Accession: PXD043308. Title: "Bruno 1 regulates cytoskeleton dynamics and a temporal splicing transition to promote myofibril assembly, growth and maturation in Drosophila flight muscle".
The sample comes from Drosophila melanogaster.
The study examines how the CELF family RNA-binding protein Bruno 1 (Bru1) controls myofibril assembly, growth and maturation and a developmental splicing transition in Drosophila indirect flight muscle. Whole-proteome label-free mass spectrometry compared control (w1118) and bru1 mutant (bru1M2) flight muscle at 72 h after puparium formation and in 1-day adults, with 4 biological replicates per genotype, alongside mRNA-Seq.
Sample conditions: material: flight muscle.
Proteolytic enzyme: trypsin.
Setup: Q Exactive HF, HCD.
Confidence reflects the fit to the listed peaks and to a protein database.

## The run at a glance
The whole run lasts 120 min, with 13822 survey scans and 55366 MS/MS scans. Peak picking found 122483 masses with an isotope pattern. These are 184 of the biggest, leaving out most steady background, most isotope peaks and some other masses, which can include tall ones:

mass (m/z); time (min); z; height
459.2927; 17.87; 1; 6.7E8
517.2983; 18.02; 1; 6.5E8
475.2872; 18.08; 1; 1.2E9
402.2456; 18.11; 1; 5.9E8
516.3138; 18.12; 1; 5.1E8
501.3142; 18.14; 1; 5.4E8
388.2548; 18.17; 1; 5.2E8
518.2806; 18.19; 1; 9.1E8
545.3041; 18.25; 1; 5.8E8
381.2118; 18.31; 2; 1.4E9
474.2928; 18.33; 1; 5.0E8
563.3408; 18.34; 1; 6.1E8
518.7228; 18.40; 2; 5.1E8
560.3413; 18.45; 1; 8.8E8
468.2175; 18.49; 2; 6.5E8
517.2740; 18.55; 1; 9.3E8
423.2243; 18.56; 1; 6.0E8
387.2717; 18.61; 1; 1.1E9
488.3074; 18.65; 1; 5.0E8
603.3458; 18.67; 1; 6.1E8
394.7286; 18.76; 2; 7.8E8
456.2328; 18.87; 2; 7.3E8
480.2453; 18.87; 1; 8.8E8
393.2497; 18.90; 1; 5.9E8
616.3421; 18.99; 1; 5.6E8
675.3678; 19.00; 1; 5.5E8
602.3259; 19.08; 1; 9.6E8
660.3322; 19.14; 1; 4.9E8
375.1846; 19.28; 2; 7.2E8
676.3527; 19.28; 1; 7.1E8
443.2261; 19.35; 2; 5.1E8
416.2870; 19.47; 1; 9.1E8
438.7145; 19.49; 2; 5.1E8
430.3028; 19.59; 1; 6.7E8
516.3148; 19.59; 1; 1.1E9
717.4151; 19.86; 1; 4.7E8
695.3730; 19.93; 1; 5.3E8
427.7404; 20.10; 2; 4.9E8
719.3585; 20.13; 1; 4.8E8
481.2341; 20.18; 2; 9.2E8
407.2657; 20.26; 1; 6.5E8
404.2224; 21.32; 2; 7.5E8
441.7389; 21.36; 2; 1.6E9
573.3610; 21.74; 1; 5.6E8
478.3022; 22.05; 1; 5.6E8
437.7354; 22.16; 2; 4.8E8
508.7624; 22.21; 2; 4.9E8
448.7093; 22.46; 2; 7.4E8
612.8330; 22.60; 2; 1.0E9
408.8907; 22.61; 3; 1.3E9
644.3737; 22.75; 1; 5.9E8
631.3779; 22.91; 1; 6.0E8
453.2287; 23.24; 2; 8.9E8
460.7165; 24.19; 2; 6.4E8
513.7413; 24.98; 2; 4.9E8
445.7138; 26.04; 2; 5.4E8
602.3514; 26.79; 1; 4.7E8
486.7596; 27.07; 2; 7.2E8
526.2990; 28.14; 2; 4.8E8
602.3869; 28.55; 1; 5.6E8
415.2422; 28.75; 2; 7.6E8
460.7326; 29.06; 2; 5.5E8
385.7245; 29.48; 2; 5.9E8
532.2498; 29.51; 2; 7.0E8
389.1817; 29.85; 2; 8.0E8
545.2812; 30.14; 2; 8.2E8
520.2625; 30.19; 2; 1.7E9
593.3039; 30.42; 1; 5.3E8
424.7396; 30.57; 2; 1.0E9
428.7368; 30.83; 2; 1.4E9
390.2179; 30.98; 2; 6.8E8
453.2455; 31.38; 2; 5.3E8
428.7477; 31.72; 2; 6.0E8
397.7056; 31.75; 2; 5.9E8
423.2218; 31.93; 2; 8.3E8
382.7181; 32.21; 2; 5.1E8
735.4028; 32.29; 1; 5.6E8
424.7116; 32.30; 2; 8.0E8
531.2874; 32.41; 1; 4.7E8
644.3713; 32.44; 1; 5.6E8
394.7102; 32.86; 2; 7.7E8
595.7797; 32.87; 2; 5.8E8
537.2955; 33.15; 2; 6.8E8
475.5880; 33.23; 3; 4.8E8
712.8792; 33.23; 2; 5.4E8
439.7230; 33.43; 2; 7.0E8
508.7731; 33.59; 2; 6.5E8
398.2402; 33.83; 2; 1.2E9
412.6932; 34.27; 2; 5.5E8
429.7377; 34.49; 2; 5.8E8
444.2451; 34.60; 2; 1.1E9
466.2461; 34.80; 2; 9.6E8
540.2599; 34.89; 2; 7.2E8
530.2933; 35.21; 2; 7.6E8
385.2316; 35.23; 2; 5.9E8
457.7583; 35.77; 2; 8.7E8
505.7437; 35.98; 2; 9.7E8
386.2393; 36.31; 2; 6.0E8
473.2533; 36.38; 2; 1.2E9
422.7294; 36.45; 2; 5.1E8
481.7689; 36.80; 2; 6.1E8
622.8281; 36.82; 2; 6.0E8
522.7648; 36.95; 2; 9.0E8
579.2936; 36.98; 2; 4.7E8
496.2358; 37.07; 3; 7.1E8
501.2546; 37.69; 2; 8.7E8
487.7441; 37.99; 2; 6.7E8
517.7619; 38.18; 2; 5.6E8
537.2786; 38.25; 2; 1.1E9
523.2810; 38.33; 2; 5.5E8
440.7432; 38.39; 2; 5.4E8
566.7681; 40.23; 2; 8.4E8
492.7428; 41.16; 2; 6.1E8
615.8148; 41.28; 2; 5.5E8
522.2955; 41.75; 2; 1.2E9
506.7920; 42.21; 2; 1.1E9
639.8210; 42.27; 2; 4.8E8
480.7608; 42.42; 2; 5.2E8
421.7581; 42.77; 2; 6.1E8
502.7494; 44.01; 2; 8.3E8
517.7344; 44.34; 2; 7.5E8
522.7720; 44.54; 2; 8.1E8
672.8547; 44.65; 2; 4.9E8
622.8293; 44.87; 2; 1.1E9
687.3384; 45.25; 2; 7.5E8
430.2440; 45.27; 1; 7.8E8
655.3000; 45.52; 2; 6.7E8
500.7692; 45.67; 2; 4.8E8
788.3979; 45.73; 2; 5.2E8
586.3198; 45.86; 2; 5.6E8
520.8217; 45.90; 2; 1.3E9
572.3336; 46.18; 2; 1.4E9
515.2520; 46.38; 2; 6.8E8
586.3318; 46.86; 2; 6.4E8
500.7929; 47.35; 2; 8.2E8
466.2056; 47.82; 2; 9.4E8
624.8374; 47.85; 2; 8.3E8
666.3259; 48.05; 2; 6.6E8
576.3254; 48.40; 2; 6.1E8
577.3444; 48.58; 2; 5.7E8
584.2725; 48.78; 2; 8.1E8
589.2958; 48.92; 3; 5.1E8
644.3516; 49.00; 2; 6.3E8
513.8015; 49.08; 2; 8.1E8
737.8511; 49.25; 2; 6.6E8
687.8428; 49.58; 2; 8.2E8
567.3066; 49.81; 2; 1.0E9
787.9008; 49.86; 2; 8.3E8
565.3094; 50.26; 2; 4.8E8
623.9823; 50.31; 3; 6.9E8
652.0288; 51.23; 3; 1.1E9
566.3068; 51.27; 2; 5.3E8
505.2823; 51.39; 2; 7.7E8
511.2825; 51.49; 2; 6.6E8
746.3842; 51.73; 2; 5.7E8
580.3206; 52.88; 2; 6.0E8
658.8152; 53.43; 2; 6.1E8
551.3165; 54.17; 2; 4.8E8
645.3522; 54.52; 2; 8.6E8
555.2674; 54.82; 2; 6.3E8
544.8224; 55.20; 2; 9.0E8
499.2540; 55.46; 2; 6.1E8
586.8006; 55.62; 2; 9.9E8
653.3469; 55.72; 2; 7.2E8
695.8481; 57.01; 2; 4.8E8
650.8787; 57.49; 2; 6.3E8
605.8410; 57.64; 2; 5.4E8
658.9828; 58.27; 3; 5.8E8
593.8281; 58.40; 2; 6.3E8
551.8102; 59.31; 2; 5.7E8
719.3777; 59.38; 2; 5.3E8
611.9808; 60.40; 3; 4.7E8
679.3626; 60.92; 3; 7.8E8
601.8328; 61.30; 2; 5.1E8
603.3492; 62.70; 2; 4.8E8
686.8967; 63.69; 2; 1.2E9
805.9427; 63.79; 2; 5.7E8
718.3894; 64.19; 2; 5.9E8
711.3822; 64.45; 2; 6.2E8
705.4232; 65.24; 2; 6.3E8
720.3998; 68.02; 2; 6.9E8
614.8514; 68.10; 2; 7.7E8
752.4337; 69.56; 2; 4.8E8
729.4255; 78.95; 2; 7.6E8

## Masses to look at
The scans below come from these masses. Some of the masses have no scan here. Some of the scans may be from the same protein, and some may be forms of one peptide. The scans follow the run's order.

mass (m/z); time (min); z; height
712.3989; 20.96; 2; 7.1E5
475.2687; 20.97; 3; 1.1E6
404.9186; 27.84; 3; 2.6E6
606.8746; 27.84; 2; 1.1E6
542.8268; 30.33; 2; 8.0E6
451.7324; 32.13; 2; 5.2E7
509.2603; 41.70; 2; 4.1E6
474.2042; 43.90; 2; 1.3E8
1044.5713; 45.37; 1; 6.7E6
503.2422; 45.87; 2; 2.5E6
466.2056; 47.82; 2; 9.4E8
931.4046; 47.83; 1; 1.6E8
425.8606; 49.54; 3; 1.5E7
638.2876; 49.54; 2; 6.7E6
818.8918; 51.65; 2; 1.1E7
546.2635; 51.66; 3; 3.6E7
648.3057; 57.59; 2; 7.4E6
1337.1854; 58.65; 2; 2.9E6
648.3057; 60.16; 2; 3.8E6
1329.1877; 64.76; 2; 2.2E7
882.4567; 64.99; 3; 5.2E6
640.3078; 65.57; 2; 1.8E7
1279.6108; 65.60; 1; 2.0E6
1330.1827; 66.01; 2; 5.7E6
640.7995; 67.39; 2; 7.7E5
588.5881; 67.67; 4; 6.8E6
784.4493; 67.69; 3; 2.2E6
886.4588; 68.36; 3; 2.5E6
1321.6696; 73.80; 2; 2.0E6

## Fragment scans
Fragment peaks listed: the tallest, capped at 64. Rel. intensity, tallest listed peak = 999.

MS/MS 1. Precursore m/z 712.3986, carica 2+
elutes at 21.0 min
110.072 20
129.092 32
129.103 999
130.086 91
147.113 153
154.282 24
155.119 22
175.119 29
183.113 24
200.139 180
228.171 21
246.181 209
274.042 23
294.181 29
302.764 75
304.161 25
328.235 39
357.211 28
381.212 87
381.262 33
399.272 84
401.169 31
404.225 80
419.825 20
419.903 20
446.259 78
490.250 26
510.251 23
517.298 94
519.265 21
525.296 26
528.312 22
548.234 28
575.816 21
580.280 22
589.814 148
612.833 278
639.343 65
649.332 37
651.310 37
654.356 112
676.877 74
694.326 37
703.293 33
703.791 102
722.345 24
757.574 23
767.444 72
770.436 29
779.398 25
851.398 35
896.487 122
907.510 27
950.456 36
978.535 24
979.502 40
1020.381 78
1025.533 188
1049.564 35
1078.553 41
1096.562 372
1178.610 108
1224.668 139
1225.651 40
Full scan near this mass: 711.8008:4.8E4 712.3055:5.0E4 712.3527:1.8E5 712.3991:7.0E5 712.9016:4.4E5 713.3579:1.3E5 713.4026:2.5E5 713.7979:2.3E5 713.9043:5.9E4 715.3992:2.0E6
Fragment assignments: 147.113 y1 | 246.181 y2 | 446.259 y4 | 517.298 y5 | 654.356 y6 | 767.444 y7 | 896.487 y8 | 1025.533 y9 | 1096.562 y10 | 1224.668 y11 | 612.833 y11^2 | 676.877 y12^2 | 200.139 b2 | 328.235 b3 | 399.272 b4 | 528.312 b5 | 770.436 b7 | 907.510 b8 | 978.535 b9 | 1049.564 b10 | 525.296 b10^2 | 1178.610 b11 | 589.814 b11^2 | 639.343 b12^2 | 129.103 y1-H2O | 130.086 y1-NH3 | 228.171 y2-H2O | 357.211 y3-H2O | 1078.553 y10-H2O | 183.113 b2-NH3 | 381.262 b4-H2O | 110.072 imm(H)
Best match: AKKAEELHAAEVK
Confidence: secure

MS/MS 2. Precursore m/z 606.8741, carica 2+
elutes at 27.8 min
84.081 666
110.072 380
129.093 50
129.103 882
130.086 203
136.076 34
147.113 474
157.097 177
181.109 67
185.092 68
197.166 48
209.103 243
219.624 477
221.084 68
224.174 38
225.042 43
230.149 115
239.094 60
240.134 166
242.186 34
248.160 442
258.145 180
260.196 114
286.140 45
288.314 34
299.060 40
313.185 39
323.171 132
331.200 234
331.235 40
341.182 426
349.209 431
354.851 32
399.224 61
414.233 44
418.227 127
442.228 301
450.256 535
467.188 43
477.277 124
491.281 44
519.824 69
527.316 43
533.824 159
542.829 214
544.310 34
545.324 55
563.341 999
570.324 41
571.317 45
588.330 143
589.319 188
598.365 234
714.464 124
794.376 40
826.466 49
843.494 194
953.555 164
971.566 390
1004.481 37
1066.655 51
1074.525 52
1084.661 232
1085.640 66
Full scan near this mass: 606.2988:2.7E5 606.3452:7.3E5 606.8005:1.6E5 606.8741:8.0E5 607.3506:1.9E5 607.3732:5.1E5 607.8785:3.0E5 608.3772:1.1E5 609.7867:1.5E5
Fragment assignments: 147.113 y1 | 260.196 y2 | 331.235 y3 | 714.464 y6 | 971.566 y8 | 1084.661 y9 | 542.829 y9^2 | 242.186 b2 | 953.555 b8 | 477.277 b8^2 | 1066.655 b9 | 533.824 b9^2 | 129.103 y1-H2O | 130.086 y1-NH3 | 224.174 b2-H2O | 598.365 parent-NH3^2 | 84.081 imm(K-NH3)
Best match: KLQEQRVALK
Confidence: secure

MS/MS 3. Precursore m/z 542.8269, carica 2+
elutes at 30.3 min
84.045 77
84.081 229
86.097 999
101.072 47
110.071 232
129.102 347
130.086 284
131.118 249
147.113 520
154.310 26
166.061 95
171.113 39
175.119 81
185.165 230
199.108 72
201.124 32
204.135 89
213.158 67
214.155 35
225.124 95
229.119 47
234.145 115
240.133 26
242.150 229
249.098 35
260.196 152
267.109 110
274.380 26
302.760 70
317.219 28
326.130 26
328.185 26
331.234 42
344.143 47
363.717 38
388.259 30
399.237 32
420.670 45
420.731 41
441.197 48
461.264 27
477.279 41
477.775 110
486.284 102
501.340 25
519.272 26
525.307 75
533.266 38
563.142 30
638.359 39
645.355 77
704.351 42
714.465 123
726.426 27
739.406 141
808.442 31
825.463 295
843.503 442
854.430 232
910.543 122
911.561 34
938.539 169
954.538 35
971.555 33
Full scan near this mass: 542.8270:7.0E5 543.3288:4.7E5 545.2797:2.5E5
Against scan 2, this peptide measures about 128.09 Da lighter. Recurring here: scan 2's y1, y2, y3, y6 and y8. Moved by the same mass: scan 2's b8 to 825.463 (b7 here), b9 to 938.539 (b8 here).
Fragment assignments: 147.113 y1 | 260.196 y2 | 331.234 y3 | 714.465 y6 | 843.503 y7 | 971.555 y8 | 486.284 y8^2 | 242.150 b2 | 825.463 b7 | 938.539 b8 | 129.102 y1-H2O | 130.086 y1-NH3 | 954.538 y8-NH3 | 477.279 y8-H2O^2 | 477.775 y8-NH3^2 | 225.124 b2-NH3 | 461.264 b8-NH3^2 | 214.155 a2 | 910.543 a8 | 171.113 internal-VA | 84.045 imm(E-H2O) | 84.081 imm(K-NH3) | 86.097 imm(L/I) | 101.072 imm(Q)
Best match: LQEQRVALK
Confidence: secure

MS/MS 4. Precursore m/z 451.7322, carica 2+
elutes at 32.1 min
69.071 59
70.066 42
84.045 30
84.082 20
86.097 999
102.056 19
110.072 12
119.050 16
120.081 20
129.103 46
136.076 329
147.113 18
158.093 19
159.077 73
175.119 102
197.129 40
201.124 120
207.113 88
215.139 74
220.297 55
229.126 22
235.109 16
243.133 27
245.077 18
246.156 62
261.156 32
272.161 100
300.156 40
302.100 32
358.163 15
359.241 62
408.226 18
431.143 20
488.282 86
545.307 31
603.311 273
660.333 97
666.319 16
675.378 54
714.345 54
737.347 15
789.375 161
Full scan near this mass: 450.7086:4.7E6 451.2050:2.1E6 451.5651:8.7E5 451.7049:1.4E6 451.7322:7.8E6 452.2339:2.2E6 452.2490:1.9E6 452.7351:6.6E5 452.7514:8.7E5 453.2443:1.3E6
Fragment assignments: 175.119 y1 | 246.156 y2 | 359.241 y3 | 488.282 y4 | 603.311 y5 | 789.375 y6 | 300.156 b2 | 158.093 y1-NH3 | 272.161 a2 | 215.139 internal-EI-CO | 243.133 internal-EI | 245.077 internal-DE | 302.100 internal-E[Carbamidomethyl]D | 358.163 internal-DEI | 431.143 internal-E[Carbamidomethyl]DE | 84.045 imm(E-H2O) | 86.097 imm(L/I) | 102.056 imm(E)
Best match: IE[Carbamidomethyl]DEIAR
Confidence: uncertain
Runners-up: [Carbamidomethyl]-IEDEIAR, outside chance; IEDE[Carbamidomethyl]IAR, outside chance
Too few site-determining ions to place the modification firmly.

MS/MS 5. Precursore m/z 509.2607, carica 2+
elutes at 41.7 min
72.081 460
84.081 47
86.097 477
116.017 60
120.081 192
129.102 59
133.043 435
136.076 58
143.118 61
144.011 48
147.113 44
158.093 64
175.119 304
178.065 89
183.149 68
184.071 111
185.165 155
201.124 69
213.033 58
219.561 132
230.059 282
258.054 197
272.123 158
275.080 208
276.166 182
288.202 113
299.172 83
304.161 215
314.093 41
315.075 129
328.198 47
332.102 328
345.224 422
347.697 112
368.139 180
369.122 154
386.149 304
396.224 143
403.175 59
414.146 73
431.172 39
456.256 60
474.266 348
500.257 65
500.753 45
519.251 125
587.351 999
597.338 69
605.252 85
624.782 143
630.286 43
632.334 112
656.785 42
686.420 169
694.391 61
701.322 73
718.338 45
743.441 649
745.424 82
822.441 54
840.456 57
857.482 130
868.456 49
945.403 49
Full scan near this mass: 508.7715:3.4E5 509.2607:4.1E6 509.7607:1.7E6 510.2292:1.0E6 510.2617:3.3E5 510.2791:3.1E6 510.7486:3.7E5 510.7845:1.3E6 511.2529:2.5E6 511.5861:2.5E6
Fragment assignments: 175.119 y1 | 288.202 y2 | 345.224 y3 | 474.266 y4 | 587.351 y5 | 686.420 y6 | 743.441 y7 | 857.482 y8 | 275.080 b2 | 332.102 b3 | 431.172 b4 | 158.093 y1-NH3 | 328.198 y3-NH3 | 456.256 y4-H2O | 840.456 y8-NH3 | 258.054 b2-NH3 | 314.093 b3-H2O | 315.075 b3-NH3 | 414.146 b4-NH3 | 133.043 a1 | 403.175 a4 | 500.257 parent-H2O^2 | 72.081 imm(V) | 86.097 imm(L/I)
Best match: C[Carbamidomethyl]NGVLEGIR
Confidence: secure

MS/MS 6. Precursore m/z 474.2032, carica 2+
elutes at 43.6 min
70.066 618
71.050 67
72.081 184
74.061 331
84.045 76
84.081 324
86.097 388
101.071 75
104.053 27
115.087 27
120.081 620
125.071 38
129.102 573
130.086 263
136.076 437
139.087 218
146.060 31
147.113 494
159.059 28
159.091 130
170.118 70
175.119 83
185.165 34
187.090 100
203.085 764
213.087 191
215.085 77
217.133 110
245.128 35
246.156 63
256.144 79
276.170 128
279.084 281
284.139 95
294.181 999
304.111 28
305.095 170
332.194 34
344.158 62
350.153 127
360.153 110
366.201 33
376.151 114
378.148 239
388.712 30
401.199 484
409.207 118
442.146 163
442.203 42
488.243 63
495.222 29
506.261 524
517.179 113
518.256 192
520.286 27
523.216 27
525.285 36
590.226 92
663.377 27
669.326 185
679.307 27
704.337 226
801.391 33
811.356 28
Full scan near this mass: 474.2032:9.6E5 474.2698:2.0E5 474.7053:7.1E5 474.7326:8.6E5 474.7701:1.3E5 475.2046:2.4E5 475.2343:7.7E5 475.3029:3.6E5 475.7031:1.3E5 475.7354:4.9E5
Fragment assignments: 147.113 y1 | 294.181 y2 | 409.207 y3 | 506.261 y4 | 669.326 y5 | 279.084 b2 | 442.146 b3 | 129.102 y1-H2O | 130.086 y1-NH3 | 276.170 y2-H2O | 215.085 b2-CH4SO | 378.148 b3-CH4SO | 590.226 b5-CH4SO | 442.203 parent-CH4SO^2 | 213.087 internal-PD | 360.153 internal-PDF | 376.151 internal-YPD | 523.216 internal-YPDF | 70.066 imm(P) | 84.081 imm(K-NH3) | 104.053 imm(M) | 120.081 imm(F) | 136.076 imm(Y)
Best match: M[Oxidation]MYPDFK
Confidence: favoured
Runners-up: MM[Oxidation]YPDFK, outside chance
Too few site-determining ions to place the modification firmly.
Likely also present: FPWGEGQK [z=2] - 245.128 b2 | 332.194 y3 | 518.256 y5 | 704.337 y6 | 801.391 y7

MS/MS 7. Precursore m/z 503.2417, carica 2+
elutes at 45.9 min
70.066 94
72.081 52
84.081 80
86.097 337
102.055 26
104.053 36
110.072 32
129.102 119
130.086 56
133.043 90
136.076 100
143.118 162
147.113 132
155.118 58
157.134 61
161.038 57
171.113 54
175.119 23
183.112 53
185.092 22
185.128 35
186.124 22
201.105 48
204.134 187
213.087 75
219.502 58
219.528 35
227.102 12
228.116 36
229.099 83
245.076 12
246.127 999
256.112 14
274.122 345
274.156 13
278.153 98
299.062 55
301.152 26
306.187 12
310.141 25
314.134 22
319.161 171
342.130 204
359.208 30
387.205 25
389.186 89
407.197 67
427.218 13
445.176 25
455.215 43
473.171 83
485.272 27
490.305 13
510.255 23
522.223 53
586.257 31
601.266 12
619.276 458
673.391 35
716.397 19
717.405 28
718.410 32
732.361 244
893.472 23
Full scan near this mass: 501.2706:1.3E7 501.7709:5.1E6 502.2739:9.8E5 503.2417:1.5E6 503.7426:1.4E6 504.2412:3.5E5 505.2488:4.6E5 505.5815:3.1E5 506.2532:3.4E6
Fragment assignments: 147.113 y1 | 278.153 y2 | 407.197 y3 | 522.223 y4 | 619.276 y5 | 310.141 y5^2 | 732.361 y6 | 274.122 b2 | 387.205 b3 | 129.102 y1-H2O | 130.086 y1-NH3 | 389.186 y3-H2O | 601.266 y5-H2O | 256.112 b2-H2O | 133.043 a1 | 246.127 a2 | 359.208 a3 | 185.092 internal-PN[Deamidated]-CO | 213.087 internal-PN[Deamidated] | 245.076 internal-N[Deamidated]E | 342.130 internal-PN[Deamidated]E | 455.215 internal-IPN[Deamidated]E | 473.171 internal-PN[Deamidated]EM | 70.066 imm(P) | 84.081 imm(K-NH3) | 86.097 imm(L/I) | 102.055 imm(E) | 104.053 imm(M)
Best match: C[Carbamidomethyl]IIPN[Deamidated]EMK
Confidence: secure

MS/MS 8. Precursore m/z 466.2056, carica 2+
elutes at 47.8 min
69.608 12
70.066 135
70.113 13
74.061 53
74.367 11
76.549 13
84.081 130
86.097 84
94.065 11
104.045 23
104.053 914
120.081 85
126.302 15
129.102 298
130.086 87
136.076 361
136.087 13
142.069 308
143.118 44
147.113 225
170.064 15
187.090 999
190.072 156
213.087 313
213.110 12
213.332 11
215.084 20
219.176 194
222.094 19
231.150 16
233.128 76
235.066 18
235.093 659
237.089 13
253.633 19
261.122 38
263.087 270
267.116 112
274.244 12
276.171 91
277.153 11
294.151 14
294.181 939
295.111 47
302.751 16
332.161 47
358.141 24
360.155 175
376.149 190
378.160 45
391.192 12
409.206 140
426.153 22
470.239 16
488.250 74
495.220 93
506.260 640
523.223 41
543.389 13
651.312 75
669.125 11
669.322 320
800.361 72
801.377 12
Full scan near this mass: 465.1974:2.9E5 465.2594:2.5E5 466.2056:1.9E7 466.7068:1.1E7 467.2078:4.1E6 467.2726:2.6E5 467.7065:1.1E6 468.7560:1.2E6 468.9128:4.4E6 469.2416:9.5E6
Fragment assignments: 147.113 y1 | 294.181 y2 | 409.206 y3 | 506.260 y4 | 253.633 y4^2 | 669.322 y5 | 800.361 y6 | 263.087 b2 | 426.153 b3 | 129.102 y1-H2O | 130.086 y1-NH3 | 276.171 y2-H2O | 277.153 y2-NH3 | 488.250 y4-H2O | 651.312 y5-H2O | 235.093 a2 | 213.087 internal-PD | 233.128 internal-YP-CO | 261.122 internal-YP | 267.116 internal-MY-CO | 295.111 internal-MY | 360.155 internal-PDF | 376.149 internal-YPD | 70.066 imm(P) | 84.081 imm(K-NH3) | 104.053 imm(M) | 120.081 imm(F) | 136.076 imm(Y)
Best match: MMYPDFK
Confidence: secure

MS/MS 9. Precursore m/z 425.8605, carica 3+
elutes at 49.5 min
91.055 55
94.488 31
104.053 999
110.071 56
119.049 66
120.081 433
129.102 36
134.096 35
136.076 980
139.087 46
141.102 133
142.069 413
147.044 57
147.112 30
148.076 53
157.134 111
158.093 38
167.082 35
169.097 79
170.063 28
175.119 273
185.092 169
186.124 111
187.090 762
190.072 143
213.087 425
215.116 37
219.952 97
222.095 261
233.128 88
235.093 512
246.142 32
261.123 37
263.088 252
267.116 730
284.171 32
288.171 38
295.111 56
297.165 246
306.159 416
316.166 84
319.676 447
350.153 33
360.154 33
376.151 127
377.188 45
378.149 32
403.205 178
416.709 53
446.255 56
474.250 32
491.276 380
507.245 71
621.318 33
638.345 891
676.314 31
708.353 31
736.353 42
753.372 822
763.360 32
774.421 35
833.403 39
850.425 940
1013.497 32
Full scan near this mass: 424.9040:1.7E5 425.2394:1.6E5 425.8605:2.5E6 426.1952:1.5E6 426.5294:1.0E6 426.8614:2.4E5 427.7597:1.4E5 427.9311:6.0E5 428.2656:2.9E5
Against scan 8, this peptide measures about 344.16 Da heavier. The peaks in common include that scan's b2. Moved by the same mass: scan 8's y1 to 491.276 (y3 here), y2 to 638.345 (y4 here), y3 to 753.372 (y5 here), y4 to 850.425 (y6 here), y5 to 1013.497 (y7 here).
Fragment assignments: 175.119 y1 | 306.159 y2 | 491.276 y3 | 246.142 y3^2 | 638.345 y4 | 319.676 y4^2 | 753.372 y5 | 377.188 y5^2 | 850.425 y6 | 1013.497 y7 | 507.245 y7^2 | 263.088 b2 | 158.093 y1-NH3 | 474.250 y3-NH3 | 621.318 y4-NH3 | 833.403 y6-NH3 | 416.709 y6-H2O^2 | 235.093 a2 | 185.092 internal-PD-CO | 213.087 internal-PD | 233.128 internal-YP-CO | 261.123 internal-YP | 267.116 internal-MY-CO | 295.111 internal-MY | 360.154 internal-PDF | 376.151 internal-YPD | 676.314 internal-PDFK[Carbamidomethyl]M | 104.053 imm(M) | 120.081 imm(F) | 136.076 imm(Y)
Best match: MMYPDFK[Carbamidomethyl]MR
Confidence: favoured

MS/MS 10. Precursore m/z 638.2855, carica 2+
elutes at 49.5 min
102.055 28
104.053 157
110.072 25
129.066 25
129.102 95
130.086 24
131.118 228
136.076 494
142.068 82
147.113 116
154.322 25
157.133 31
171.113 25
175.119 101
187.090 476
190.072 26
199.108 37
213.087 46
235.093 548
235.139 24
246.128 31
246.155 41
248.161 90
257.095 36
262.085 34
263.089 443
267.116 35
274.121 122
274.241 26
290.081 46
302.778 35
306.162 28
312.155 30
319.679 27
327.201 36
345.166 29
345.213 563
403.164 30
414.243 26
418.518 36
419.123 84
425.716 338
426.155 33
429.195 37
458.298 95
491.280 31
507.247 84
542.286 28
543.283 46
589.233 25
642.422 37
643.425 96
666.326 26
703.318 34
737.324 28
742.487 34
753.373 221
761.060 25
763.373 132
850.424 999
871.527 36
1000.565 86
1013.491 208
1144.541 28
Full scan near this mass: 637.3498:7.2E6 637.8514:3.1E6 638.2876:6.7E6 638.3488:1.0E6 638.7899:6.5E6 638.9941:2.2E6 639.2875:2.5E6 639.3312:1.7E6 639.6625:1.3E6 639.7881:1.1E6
Compared with scan 8, the neutral mass is about 344.16 Da heavier. Shared peaks include scan 8's b2 and b3. Shifted by that mass, divided by the ion's charge: scan 8's y1 to 491.280 (y3 here), y3 to 753.373 (y5 here), y4 to 850.424 (y6 here), y4^2 to 425.716 (y6^2 here), y5 to 1013.491 (y7 here).
Fragment assignments: 175.119 y1 | 306.162 y2 | 491.280 y3 | 319.679 y4^2 | 753.373 y5 | 850.424 y6 | 425.716 y6^2 | 1013.491 y7 | 507.247 y7^2 | 1144.541 y8 | 263.089 b2 | 426.155 b3 | 235.093 a2 | 213.087 internal-PD | 104.053 imm(M) | 136.076 imm(Y)
Best match: MMYPDFK[Carbamidomethyl]MR
Confidence: favoured

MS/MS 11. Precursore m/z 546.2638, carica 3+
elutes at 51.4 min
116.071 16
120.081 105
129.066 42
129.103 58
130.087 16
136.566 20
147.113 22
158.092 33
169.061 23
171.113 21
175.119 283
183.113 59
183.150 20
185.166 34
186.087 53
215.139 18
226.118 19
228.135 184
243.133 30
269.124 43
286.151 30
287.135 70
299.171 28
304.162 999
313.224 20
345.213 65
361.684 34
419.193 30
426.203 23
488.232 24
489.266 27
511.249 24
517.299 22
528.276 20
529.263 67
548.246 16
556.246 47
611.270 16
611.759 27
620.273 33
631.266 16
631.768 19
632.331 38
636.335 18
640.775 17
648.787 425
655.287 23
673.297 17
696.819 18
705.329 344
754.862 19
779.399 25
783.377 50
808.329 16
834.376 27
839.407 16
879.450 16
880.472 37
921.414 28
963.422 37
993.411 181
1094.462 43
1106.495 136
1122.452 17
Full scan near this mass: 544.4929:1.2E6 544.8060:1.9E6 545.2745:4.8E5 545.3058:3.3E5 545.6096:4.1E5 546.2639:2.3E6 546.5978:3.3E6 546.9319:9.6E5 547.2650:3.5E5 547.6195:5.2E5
Fragment assignments: 175.119 y1 | 304.162 y2 | 419.193 y3 | 361.684 y5^2 | 426.203 y6^2 | 556.246 y8^2 | 620.273 y9^2 | 648.787 y10^2 | 705.329 y11^2 | 754.862 y12^2 | 783.377 y13^2 | 129.066 b2 | 228.135 b3 | 158.092 y1-NH3 | 286.151 y2-H2O | 287.135 y2-NH3 | 834.376 y6-NH3 | 963.422 y7-NH3 | 1094.462 y8-NH3 | 611.270 y9-H2O^2 | 611.759 y9-NH3^2 | 696.819 y11-NH3^2 | 171.113 internal-LG | 186.087 internal-GQ | 299.171 internal-LGQ | 548.246 internal-EFRD | 120.081 imm(F)
Best match: AGVLGQMEEFRDER
Confidence: secure

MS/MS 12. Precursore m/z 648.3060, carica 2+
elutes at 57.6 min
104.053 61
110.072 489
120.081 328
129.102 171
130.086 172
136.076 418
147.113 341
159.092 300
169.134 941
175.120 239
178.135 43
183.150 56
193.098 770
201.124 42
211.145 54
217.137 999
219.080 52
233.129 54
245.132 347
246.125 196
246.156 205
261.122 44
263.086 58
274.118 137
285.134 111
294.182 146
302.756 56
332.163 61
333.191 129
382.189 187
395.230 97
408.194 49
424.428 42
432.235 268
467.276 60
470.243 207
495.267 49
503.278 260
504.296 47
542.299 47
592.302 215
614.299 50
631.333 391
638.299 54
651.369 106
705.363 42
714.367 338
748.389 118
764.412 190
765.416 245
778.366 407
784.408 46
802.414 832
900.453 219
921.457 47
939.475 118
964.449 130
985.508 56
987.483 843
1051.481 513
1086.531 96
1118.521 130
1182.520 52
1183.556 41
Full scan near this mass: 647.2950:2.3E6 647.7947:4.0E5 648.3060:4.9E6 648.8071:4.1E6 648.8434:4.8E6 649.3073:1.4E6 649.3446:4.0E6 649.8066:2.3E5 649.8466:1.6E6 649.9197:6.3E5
Fragment assignments: 175.120 y1 | 246.156 y2 | 432.235 y3 | 503.278 y4 | 631.333 y5 | 778.366 y6 | 964.449 y7 | 1051.481 y8 | 1182.520 y9 | 245.132 b2 | 332.163 b3 | 614.299 y5-NH3 | 714.367 y6-CH4SO | 900.453 y7-CH4SO | 987.483 y8-CH4SO | 1118.521 y9-CH4SO | 217.137 a2 | 104.053 imm(M) | 159.092 imm(W)
Best match: IMSWM[Oxidation]QAWAR
Confidence: secure
Likely also present: IPFHPYFTFK [z=2] - 147.113 y1 | 211.145 b2 | 294.182 y2 | 395.230 y3 | 542.299 y4 | 705.363 y5 | 802.414 y6 | 939.475 y7

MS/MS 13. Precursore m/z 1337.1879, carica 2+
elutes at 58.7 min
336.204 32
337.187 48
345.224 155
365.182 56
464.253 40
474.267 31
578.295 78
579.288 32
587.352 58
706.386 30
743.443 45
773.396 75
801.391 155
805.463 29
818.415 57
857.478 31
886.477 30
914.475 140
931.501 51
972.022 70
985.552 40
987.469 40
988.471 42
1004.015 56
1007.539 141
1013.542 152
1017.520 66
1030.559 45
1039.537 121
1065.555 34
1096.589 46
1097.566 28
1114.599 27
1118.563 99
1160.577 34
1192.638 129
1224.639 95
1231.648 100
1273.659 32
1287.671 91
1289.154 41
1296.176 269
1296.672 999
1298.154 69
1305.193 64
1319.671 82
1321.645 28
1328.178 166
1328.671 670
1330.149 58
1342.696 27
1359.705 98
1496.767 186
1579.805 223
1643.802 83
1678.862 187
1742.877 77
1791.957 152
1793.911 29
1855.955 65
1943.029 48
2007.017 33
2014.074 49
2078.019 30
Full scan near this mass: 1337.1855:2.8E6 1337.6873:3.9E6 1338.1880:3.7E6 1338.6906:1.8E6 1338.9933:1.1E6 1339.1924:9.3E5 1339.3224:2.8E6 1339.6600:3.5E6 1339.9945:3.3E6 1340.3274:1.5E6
Fragment assignments: no assignments
Best match: unknown

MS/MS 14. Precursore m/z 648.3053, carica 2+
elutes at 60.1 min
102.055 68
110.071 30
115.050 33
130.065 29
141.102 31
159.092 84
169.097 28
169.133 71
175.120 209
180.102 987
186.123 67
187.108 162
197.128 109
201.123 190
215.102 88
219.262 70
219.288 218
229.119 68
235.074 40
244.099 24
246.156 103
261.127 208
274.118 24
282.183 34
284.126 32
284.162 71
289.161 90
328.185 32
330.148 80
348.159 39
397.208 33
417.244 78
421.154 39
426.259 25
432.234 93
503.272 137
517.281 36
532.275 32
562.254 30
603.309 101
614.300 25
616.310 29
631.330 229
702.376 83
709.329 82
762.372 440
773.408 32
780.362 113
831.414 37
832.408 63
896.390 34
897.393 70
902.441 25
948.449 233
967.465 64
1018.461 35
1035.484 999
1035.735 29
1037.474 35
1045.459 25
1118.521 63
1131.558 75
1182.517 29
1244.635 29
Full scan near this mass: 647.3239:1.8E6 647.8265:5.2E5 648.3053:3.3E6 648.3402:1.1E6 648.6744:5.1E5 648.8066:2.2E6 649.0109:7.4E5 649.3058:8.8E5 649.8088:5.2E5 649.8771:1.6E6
Same precursor as scan 12, but 2 min later. A modification may sit on another residue here, which would move the fragments between the two sites. The peaks in common include scan 12's y1, y2, y3, y4, y5 and y9.
Fragment assignments: 175.120 y1 | 246.156 y2 | 432.234 y3 | 503.272 y4 | 631.330 y5 | 762.372 y6 | 948.449 y7 | 1035.484 y8 | 1182.517 y9 | 261.127 b2 | 348.159 b3 | 614.300 y5-NH3 | 1018.461 y8-NH3 | 1118.521 y9-CH4SO | 197.128 b2-CH4SO | 284.162 b3-CH4SO | 330.148 b3-H2O | 616.310 parent-CH4SO^2 | 235.074 internal-M[Oxidation]S | 274.118 internal-SW | 421.154 internal-M[Oxidation]SW | 159.092 imm(W)
Best match: IM[Oxidation]SWMQAWAR
Confidence: secure
Likely also present: DVLSVAFSADNR [z=2] - 215.102 b2 | 289.161 y2 | 328.185 b3 | 562.254 y5 | 709.329 y6 | 780.362 y7

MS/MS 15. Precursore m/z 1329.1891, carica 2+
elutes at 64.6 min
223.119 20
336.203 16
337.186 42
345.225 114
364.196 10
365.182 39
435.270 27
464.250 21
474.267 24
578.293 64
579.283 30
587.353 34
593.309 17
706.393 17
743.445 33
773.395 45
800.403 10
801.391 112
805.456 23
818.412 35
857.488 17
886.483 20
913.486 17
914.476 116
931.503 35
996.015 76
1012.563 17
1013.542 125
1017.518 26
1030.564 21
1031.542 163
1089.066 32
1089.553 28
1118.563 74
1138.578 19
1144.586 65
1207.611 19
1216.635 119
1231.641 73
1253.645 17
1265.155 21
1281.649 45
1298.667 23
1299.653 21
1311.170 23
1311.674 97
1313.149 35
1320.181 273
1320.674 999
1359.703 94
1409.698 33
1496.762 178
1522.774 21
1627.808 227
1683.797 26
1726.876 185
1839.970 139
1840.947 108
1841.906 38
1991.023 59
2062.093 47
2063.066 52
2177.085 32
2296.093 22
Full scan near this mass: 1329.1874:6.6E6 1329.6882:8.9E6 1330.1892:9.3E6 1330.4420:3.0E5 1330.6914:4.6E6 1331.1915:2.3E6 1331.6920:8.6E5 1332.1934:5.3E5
Fragment assignments: no assignments
Best match: no reliable match

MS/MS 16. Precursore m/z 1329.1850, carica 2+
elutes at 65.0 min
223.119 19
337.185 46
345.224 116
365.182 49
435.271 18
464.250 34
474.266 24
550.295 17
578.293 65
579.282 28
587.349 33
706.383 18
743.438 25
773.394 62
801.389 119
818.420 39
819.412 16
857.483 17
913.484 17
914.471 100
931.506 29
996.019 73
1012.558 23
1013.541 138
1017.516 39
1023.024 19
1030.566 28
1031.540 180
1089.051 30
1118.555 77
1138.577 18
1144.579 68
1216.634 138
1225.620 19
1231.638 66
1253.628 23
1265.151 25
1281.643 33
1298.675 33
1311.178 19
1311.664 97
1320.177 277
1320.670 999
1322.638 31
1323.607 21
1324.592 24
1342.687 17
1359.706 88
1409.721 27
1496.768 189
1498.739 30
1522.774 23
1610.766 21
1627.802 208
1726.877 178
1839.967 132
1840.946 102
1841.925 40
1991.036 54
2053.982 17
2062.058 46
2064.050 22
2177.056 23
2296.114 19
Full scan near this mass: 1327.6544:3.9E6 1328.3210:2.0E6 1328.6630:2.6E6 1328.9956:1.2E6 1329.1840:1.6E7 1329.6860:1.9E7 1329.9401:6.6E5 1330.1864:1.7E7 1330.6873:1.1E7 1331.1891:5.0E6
Fragment assignments: no assignments
Best match: none found

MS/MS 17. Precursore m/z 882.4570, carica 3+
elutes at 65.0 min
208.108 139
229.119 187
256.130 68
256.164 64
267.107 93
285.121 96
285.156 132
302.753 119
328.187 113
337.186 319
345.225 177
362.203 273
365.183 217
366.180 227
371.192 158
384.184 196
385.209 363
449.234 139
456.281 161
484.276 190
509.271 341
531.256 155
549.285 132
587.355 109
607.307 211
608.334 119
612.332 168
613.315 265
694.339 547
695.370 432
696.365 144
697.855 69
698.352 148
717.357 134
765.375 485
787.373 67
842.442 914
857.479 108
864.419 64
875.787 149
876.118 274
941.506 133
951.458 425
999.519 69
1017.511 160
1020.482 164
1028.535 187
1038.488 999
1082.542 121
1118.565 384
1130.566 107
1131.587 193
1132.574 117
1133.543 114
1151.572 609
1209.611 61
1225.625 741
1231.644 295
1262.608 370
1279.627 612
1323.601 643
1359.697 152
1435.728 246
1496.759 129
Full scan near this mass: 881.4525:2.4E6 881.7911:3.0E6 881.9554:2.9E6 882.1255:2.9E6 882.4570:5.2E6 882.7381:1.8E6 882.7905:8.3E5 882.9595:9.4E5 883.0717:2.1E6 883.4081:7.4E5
Fragment assignments: 345.225 y3 | 587.355 y5 | 857.479 y8 | 1017.511 y9 | 1118.565 y10 | 1231.644 y11 | 1359.697 y12 | 1496.759 y13 | 1131.587 y20^2 | 1209.611 y22^2 | 208.108 b2-H2O | 365.183 b4-NH3 | 787.373 b8-NH3 | 999.519 b10-NH3 | 1130.566 b11-NH3 | 697.855 b13-H2O^2 | 698.352 b13-NH3^2 | 1020.482 b19-NH3^2 | 875.787 parent-H2O^3 | 876.118 parent-NH3^3 | 256.164 internal-GVV | 371.192 internal-GVVD | 385.209 internal-VVDA
Best match: QPGVVDAHLVMHQLTC[Carbamidomethyl]NGVLEGIR at M+2
Confidence: probable
Runners-up: Q[Deamidated]PGVVDAHLVMHQLTC[Carbamidomethyl]NGVLEGIR at M+1, outside chance
The extra dalton could be deamidation or an isotope peak.

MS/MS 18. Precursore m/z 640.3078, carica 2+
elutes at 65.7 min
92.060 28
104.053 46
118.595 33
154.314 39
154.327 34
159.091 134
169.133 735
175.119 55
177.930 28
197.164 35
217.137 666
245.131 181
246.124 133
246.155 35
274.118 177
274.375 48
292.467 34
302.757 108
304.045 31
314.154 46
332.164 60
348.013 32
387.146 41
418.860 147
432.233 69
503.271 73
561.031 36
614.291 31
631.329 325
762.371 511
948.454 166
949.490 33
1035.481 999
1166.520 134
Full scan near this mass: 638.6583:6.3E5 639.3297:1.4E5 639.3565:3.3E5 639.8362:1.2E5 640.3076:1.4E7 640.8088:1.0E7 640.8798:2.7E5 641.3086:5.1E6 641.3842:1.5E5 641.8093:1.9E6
Relative to scan 14, the neutral mass is about 15.99 Da lighter. The peaks in common include that scan's y1, y2, y3, y4, y5, y6, y7 and y8. Moved by the same mass: that scan's b2 to 245.131, b3 to 332.164, y9 to 1166.520.
Fragment assignments: 175.119 y1 | 246.155 y2 | 432.233 y3 | 503.271 y4 | 631.329 y5 | 762.371 y6 | 948.454 y7 | 1035.481 y8 | 1166.520 y9 | 245.131 b2 | 332.164 b3 | 314.154 b3-H2O | 217.137 a2 | 246.124 internal-SW-CO | 274.118 internal-SW | 104.053 imm(M) | 159.091 imm(W)
Best match: IMSWMQAWAR
Confidence: secure

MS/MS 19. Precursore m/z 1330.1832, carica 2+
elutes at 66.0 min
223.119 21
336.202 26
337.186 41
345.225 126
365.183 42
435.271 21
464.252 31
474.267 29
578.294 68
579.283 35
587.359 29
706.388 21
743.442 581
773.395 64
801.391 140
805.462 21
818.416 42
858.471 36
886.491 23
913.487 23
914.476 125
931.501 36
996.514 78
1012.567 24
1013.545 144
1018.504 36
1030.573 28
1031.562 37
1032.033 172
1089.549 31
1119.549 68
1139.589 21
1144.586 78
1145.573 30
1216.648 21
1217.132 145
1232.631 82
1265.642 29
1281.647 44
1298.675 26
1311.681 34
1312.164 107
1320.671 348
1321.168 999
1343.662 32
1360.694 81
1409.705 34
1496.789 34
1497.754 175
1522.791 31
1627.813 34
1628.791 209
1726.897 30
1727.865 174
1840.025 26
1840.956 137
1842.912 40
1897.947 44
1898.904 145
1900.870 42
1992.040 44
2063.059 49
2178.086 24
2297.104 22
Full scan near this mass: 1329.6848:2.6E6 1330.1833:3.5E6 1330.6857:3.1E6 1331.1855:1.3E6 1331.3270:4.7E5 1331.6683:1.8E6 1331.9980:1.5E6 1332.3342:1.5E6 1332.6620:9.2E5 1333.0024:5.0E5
Against scan 5, the neutral mass is about 1641.84 Da heavier. The peaks in common include that scan's y3, y4, y5 and y7.
Fragment assignments: 345.225 y3 | 474.267 y4 | 587.359 y5 | 743.442 y7 | 1496.789 y13 | 1139.589 y20^2 | 365.183 b4-NH3 | 464.252 b5-NH3 | 578.294 b6-H2O | 579.283 b6-NH3 | 1145.573 b11-H2O | 1898.904 b17-H2O | 2297.104 b21-H2O | 1321.168 parent-H2O^2
Best match: QPGVVDAHLVM[Oxidation]HQLTC[Carbamidomethyl]NGVLEGIR
Confidence: probable

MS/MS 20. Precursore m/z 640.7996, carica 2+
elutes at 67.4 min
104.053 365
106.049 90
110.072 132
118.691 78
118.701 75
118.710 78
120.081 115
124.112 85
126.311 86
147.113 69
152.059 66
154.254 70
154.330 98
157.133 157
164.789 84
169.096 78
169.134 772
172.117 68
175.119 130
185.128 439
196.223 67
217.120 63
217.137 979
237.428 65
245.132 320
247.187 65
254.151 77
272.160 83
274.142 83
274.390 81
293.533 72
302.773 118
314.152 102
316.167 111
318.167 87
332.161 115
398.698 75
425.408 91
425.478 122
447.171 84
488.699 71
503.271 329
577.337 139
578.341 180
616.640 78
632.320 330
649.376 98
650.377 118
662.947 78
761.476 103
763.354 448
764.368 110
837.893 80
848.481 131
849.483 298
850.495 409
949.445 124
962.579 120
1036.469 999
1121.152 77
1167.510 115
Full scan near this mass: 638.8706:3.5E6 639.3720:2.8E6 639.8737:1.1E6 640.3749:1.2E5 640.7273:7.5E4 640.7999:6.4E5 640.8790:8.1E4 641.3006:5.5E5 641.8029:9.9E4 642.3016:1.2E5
Relative to scan 18, the neutral mass is about 0.98 Da heavier. The peaks in common include that scan's b2, b3, y1 and y4. Moved by the same mass: that scan's y5 to 632.320, y6 to 763.354, y7 to 949.445, y8 to 1036.469, y9 to 1167.510.
Fragment assignments: 175.119 y1 | 503.271 y4 | 632.320 y5 | 763.354 y6 | 949.445 y7 | 1036.469 y8 | 1167.510 y9 | 245.132 b2 | 332.161 b3 | 314.152 b3-H2O | 217.137 a2 | 447.171 internal-WMQ[Deamidated] | 104.053 imm(M)
Best match: IMSWMQ[Deamidated]AWAR
Confidence: secure

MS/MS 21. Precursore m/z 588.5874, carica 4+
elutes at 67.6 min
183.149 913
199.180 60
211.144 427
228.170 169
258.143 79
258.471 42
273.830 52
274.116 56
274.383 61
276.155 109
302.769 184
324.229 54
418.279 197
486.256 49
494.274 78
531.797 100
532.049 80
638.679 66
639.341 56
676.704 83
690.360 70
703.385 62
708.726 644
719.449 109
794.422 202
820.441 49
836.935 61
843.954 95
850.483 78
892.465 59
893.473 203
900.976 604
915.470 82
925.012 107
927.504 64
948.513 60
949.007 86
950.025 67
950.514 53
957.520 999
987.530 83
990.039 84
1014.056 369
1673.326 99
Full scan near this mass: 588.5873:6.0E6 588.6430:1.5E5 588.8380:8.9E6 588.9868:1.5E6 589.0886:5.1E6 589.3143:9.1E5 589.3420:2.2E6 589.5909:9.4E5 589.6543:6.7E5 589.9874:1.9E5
Fragment assignments: 276.155 y2 | 494.274 y8^2 | 794.422 y13^2 | 843.954 y14^2 | 900.976 y15^2 | 957.520 y16^2 | 638.679 y16^3 | 1014.056 y17^2 | 708.726 y18^3 | 531.797 y18^4 | 228.170 b2 | 258.143 y2-H2O | 892.465 y15-NH3^2 | 948.513 y16-H2O^2 | 949.007 y16-NH3^2 | 211.144 b2-NH3 | 324.229 internal-PLL | 532.049 y18^4 13C
Best match: VKPLLNVSRIEDEIARLEEK
Confidence: probable
Likely also present: NPLHIDPQMALLAGFK [z=3] - 690.360 b6 | 719.449 y7 | 850.483 y8 | 915.470 b8

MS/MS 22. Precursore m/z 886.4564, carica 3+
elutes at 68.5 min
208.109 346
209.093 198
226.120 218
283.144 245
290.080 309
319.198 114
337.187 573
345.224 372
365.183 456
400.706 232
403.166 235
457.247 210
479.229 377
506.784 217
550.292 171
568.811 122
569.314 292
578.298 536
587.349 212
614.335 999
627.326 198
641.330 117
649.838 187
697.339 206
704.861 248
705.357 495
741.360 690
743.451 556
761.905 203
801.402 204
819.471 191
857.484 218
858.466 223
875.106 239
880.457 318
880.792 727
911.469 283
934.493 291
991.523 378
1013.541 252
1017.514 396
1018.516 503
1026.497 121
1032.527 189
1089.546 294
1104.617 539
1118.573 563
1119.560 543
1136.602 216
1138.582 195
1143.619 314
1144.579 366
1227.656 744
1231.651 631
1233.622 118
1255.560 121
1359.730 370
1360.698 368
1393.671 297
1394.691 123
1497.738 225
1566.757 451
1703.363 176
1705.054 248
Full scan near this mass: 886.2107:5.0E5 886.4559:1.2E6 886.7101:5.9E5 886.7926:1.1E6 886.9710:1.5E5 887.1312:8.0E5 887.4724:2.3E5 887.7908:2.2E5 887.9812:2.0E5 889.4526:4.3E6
Fragment assignments: no assignments
Best match: no reliable match

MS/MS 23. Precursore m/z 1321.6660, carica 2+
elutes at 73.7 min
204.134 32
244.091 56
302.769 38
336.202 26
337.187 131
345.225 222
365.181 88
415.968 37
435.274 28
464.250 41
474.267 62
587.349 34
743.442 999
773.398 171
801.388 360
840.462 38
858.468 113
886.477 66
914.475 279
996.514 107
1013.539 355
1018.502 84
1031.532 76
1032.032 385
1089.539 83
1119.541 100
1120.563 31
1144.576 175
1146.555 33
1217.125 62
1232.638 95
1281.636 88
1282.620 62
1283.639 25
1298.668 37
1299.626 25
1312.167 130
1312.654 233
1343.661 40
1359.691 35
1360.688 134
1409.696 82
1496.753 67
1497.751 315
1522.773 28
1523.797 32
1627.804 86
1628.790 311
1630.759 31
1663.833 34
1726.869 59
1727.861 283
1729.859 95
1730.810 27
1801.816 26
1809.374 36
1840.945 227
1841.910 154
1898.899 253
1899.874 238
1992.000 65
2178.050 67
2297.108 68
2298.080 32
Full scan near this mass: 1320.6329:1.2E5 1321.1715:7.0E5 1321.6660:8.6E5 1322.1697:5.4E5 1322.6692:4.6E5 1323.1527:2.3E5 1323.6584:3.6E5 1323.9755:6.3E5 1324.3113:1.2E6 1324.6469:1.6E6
Relative to scan 19, the neutral mass is about 17.03 Da lighter. The peaks in common include scan 19's y3, y4, y5 and y7.
Fragment assignments: 345.225 y3 | 474.267 y4 | 587.349 y5 | 743.442 y7 | 1359.691 y12 | 1496.753 y13 | 365.181 b4 | 464.250 b5 | 1146.555 b11 | 1283.639 b12 | 1899.874 b17 | 2298.080 b21 | 840.462 y8-NH3 | 337.187 a4 | 1312.654 parent-H2O^2
Best match: [Gln->pyro-Glu]-QPGVVDAHLVM[Oxidation]HQLTC[Carbamidomethyl]NGVLEGIR
Confidence: favoured
Runners-up: [Gln->pyro-Glu]-QPGVVDAH[Oxidation]LVMHQLTC[Carbamidomethyl]NGVLEGIR, outside chance
Too few site-determining ions to place the modification firmly.

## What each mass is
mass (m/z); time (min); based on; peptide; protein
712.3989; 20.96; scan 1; AKKAEELHAAEVK; Mhc
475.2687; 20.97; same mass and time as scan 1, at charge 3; AKKAEELHAAEVK; Mhc
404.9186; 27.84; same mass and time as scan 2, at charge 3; KLQEQRVALK; Mhc
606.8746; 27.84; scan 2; KLQEQRVALK; Mhc
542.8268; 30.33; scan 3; LQEQRVALK; Mhc
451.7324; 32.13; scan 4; IE[Carbamidomethyl]DEIAR (only a guess); Mhc, if the peptide is right
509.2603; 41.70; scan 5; C[Carbamidomethyl]NGVLEGIR; Mhc (or a close relative)
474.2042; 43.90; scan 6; M[Oxidation]MYPDFK (site uncertain); Mhc
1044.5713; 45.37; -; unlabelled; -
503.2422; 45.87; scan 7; C[Carbamidomethyl]IIPN[Deamidated]EMK; Mhc
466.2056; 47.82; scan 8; MMYPDFK; Mhc
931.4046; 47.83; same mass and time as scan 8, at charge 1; MMYPDFK; Mhc
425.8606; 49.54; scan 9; MMYPDFK[Carbamidomethyl]MR (uncertain); Mhc, if the peptide is right
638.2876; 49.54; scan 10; MMYPDFK[Carbamidomethyl]MR (uncertain); Mhc, if the peptide is right
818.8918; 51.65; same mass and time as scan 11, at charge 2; AGVLGQMEEFRDER; Mhc
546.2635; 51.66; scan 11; AGVLGQMEEFRDER; Mhc
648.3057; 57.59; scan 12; IMSWM[Oxidation]QAWAR; Mhc
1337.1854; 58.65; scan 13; unlabelled; -
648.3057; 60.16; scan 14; IM[Oxidation]SWMQAWAR; Mhc
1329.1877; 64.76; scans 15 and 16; unlabelled; -
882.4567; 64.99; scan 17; QPGVVDAHLVMHQLTC[Carbamidomethyl]NGVLEGIR at M+2; Mhc
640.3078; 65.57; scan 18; IMSWMQAWAR; Mhc
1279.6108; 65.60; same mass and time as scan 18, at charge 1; IMSWMQAWAR; Mhc
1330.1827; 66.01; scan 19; QPGVVDAHLVM[Oxidation]HQLTC[Carbamidomethyl]NGVLEGIR; Mhc
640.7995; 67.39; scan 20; IMSWMQ[Deamidated]AWAR; Mhc
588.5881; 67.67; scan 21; VKPLLNVSRIEDEIARLEEK; Mhc
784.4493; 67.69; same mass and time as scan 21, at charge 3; VKPLLNVSRIEDEIARLEEK; Mhc
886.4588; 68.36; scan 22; unlabelled; -
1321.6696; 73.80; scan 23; [Gln->pyro-Glu]-QPGVVDAHLVM[Oxidation]HQLTC[Carbamidomethyl]NGVLEGIR (site uncertain); Mhc

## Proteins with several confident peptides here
- Scans 1, 2, 3, 5, 6, 7, 8, 11, 12, 14, 17, 18, 19, 20, 21 and 23: 10 peptides of Myosin heavy chain, muscle (Mhc, P05661). These scans cover residues 673-704, 714-720, 766-779, 783-792, 802-811 and 835-867 of its 1962 residues. 1 of the peptides could also come from a close relative. Scans 4, 9 and 10 may belong here too.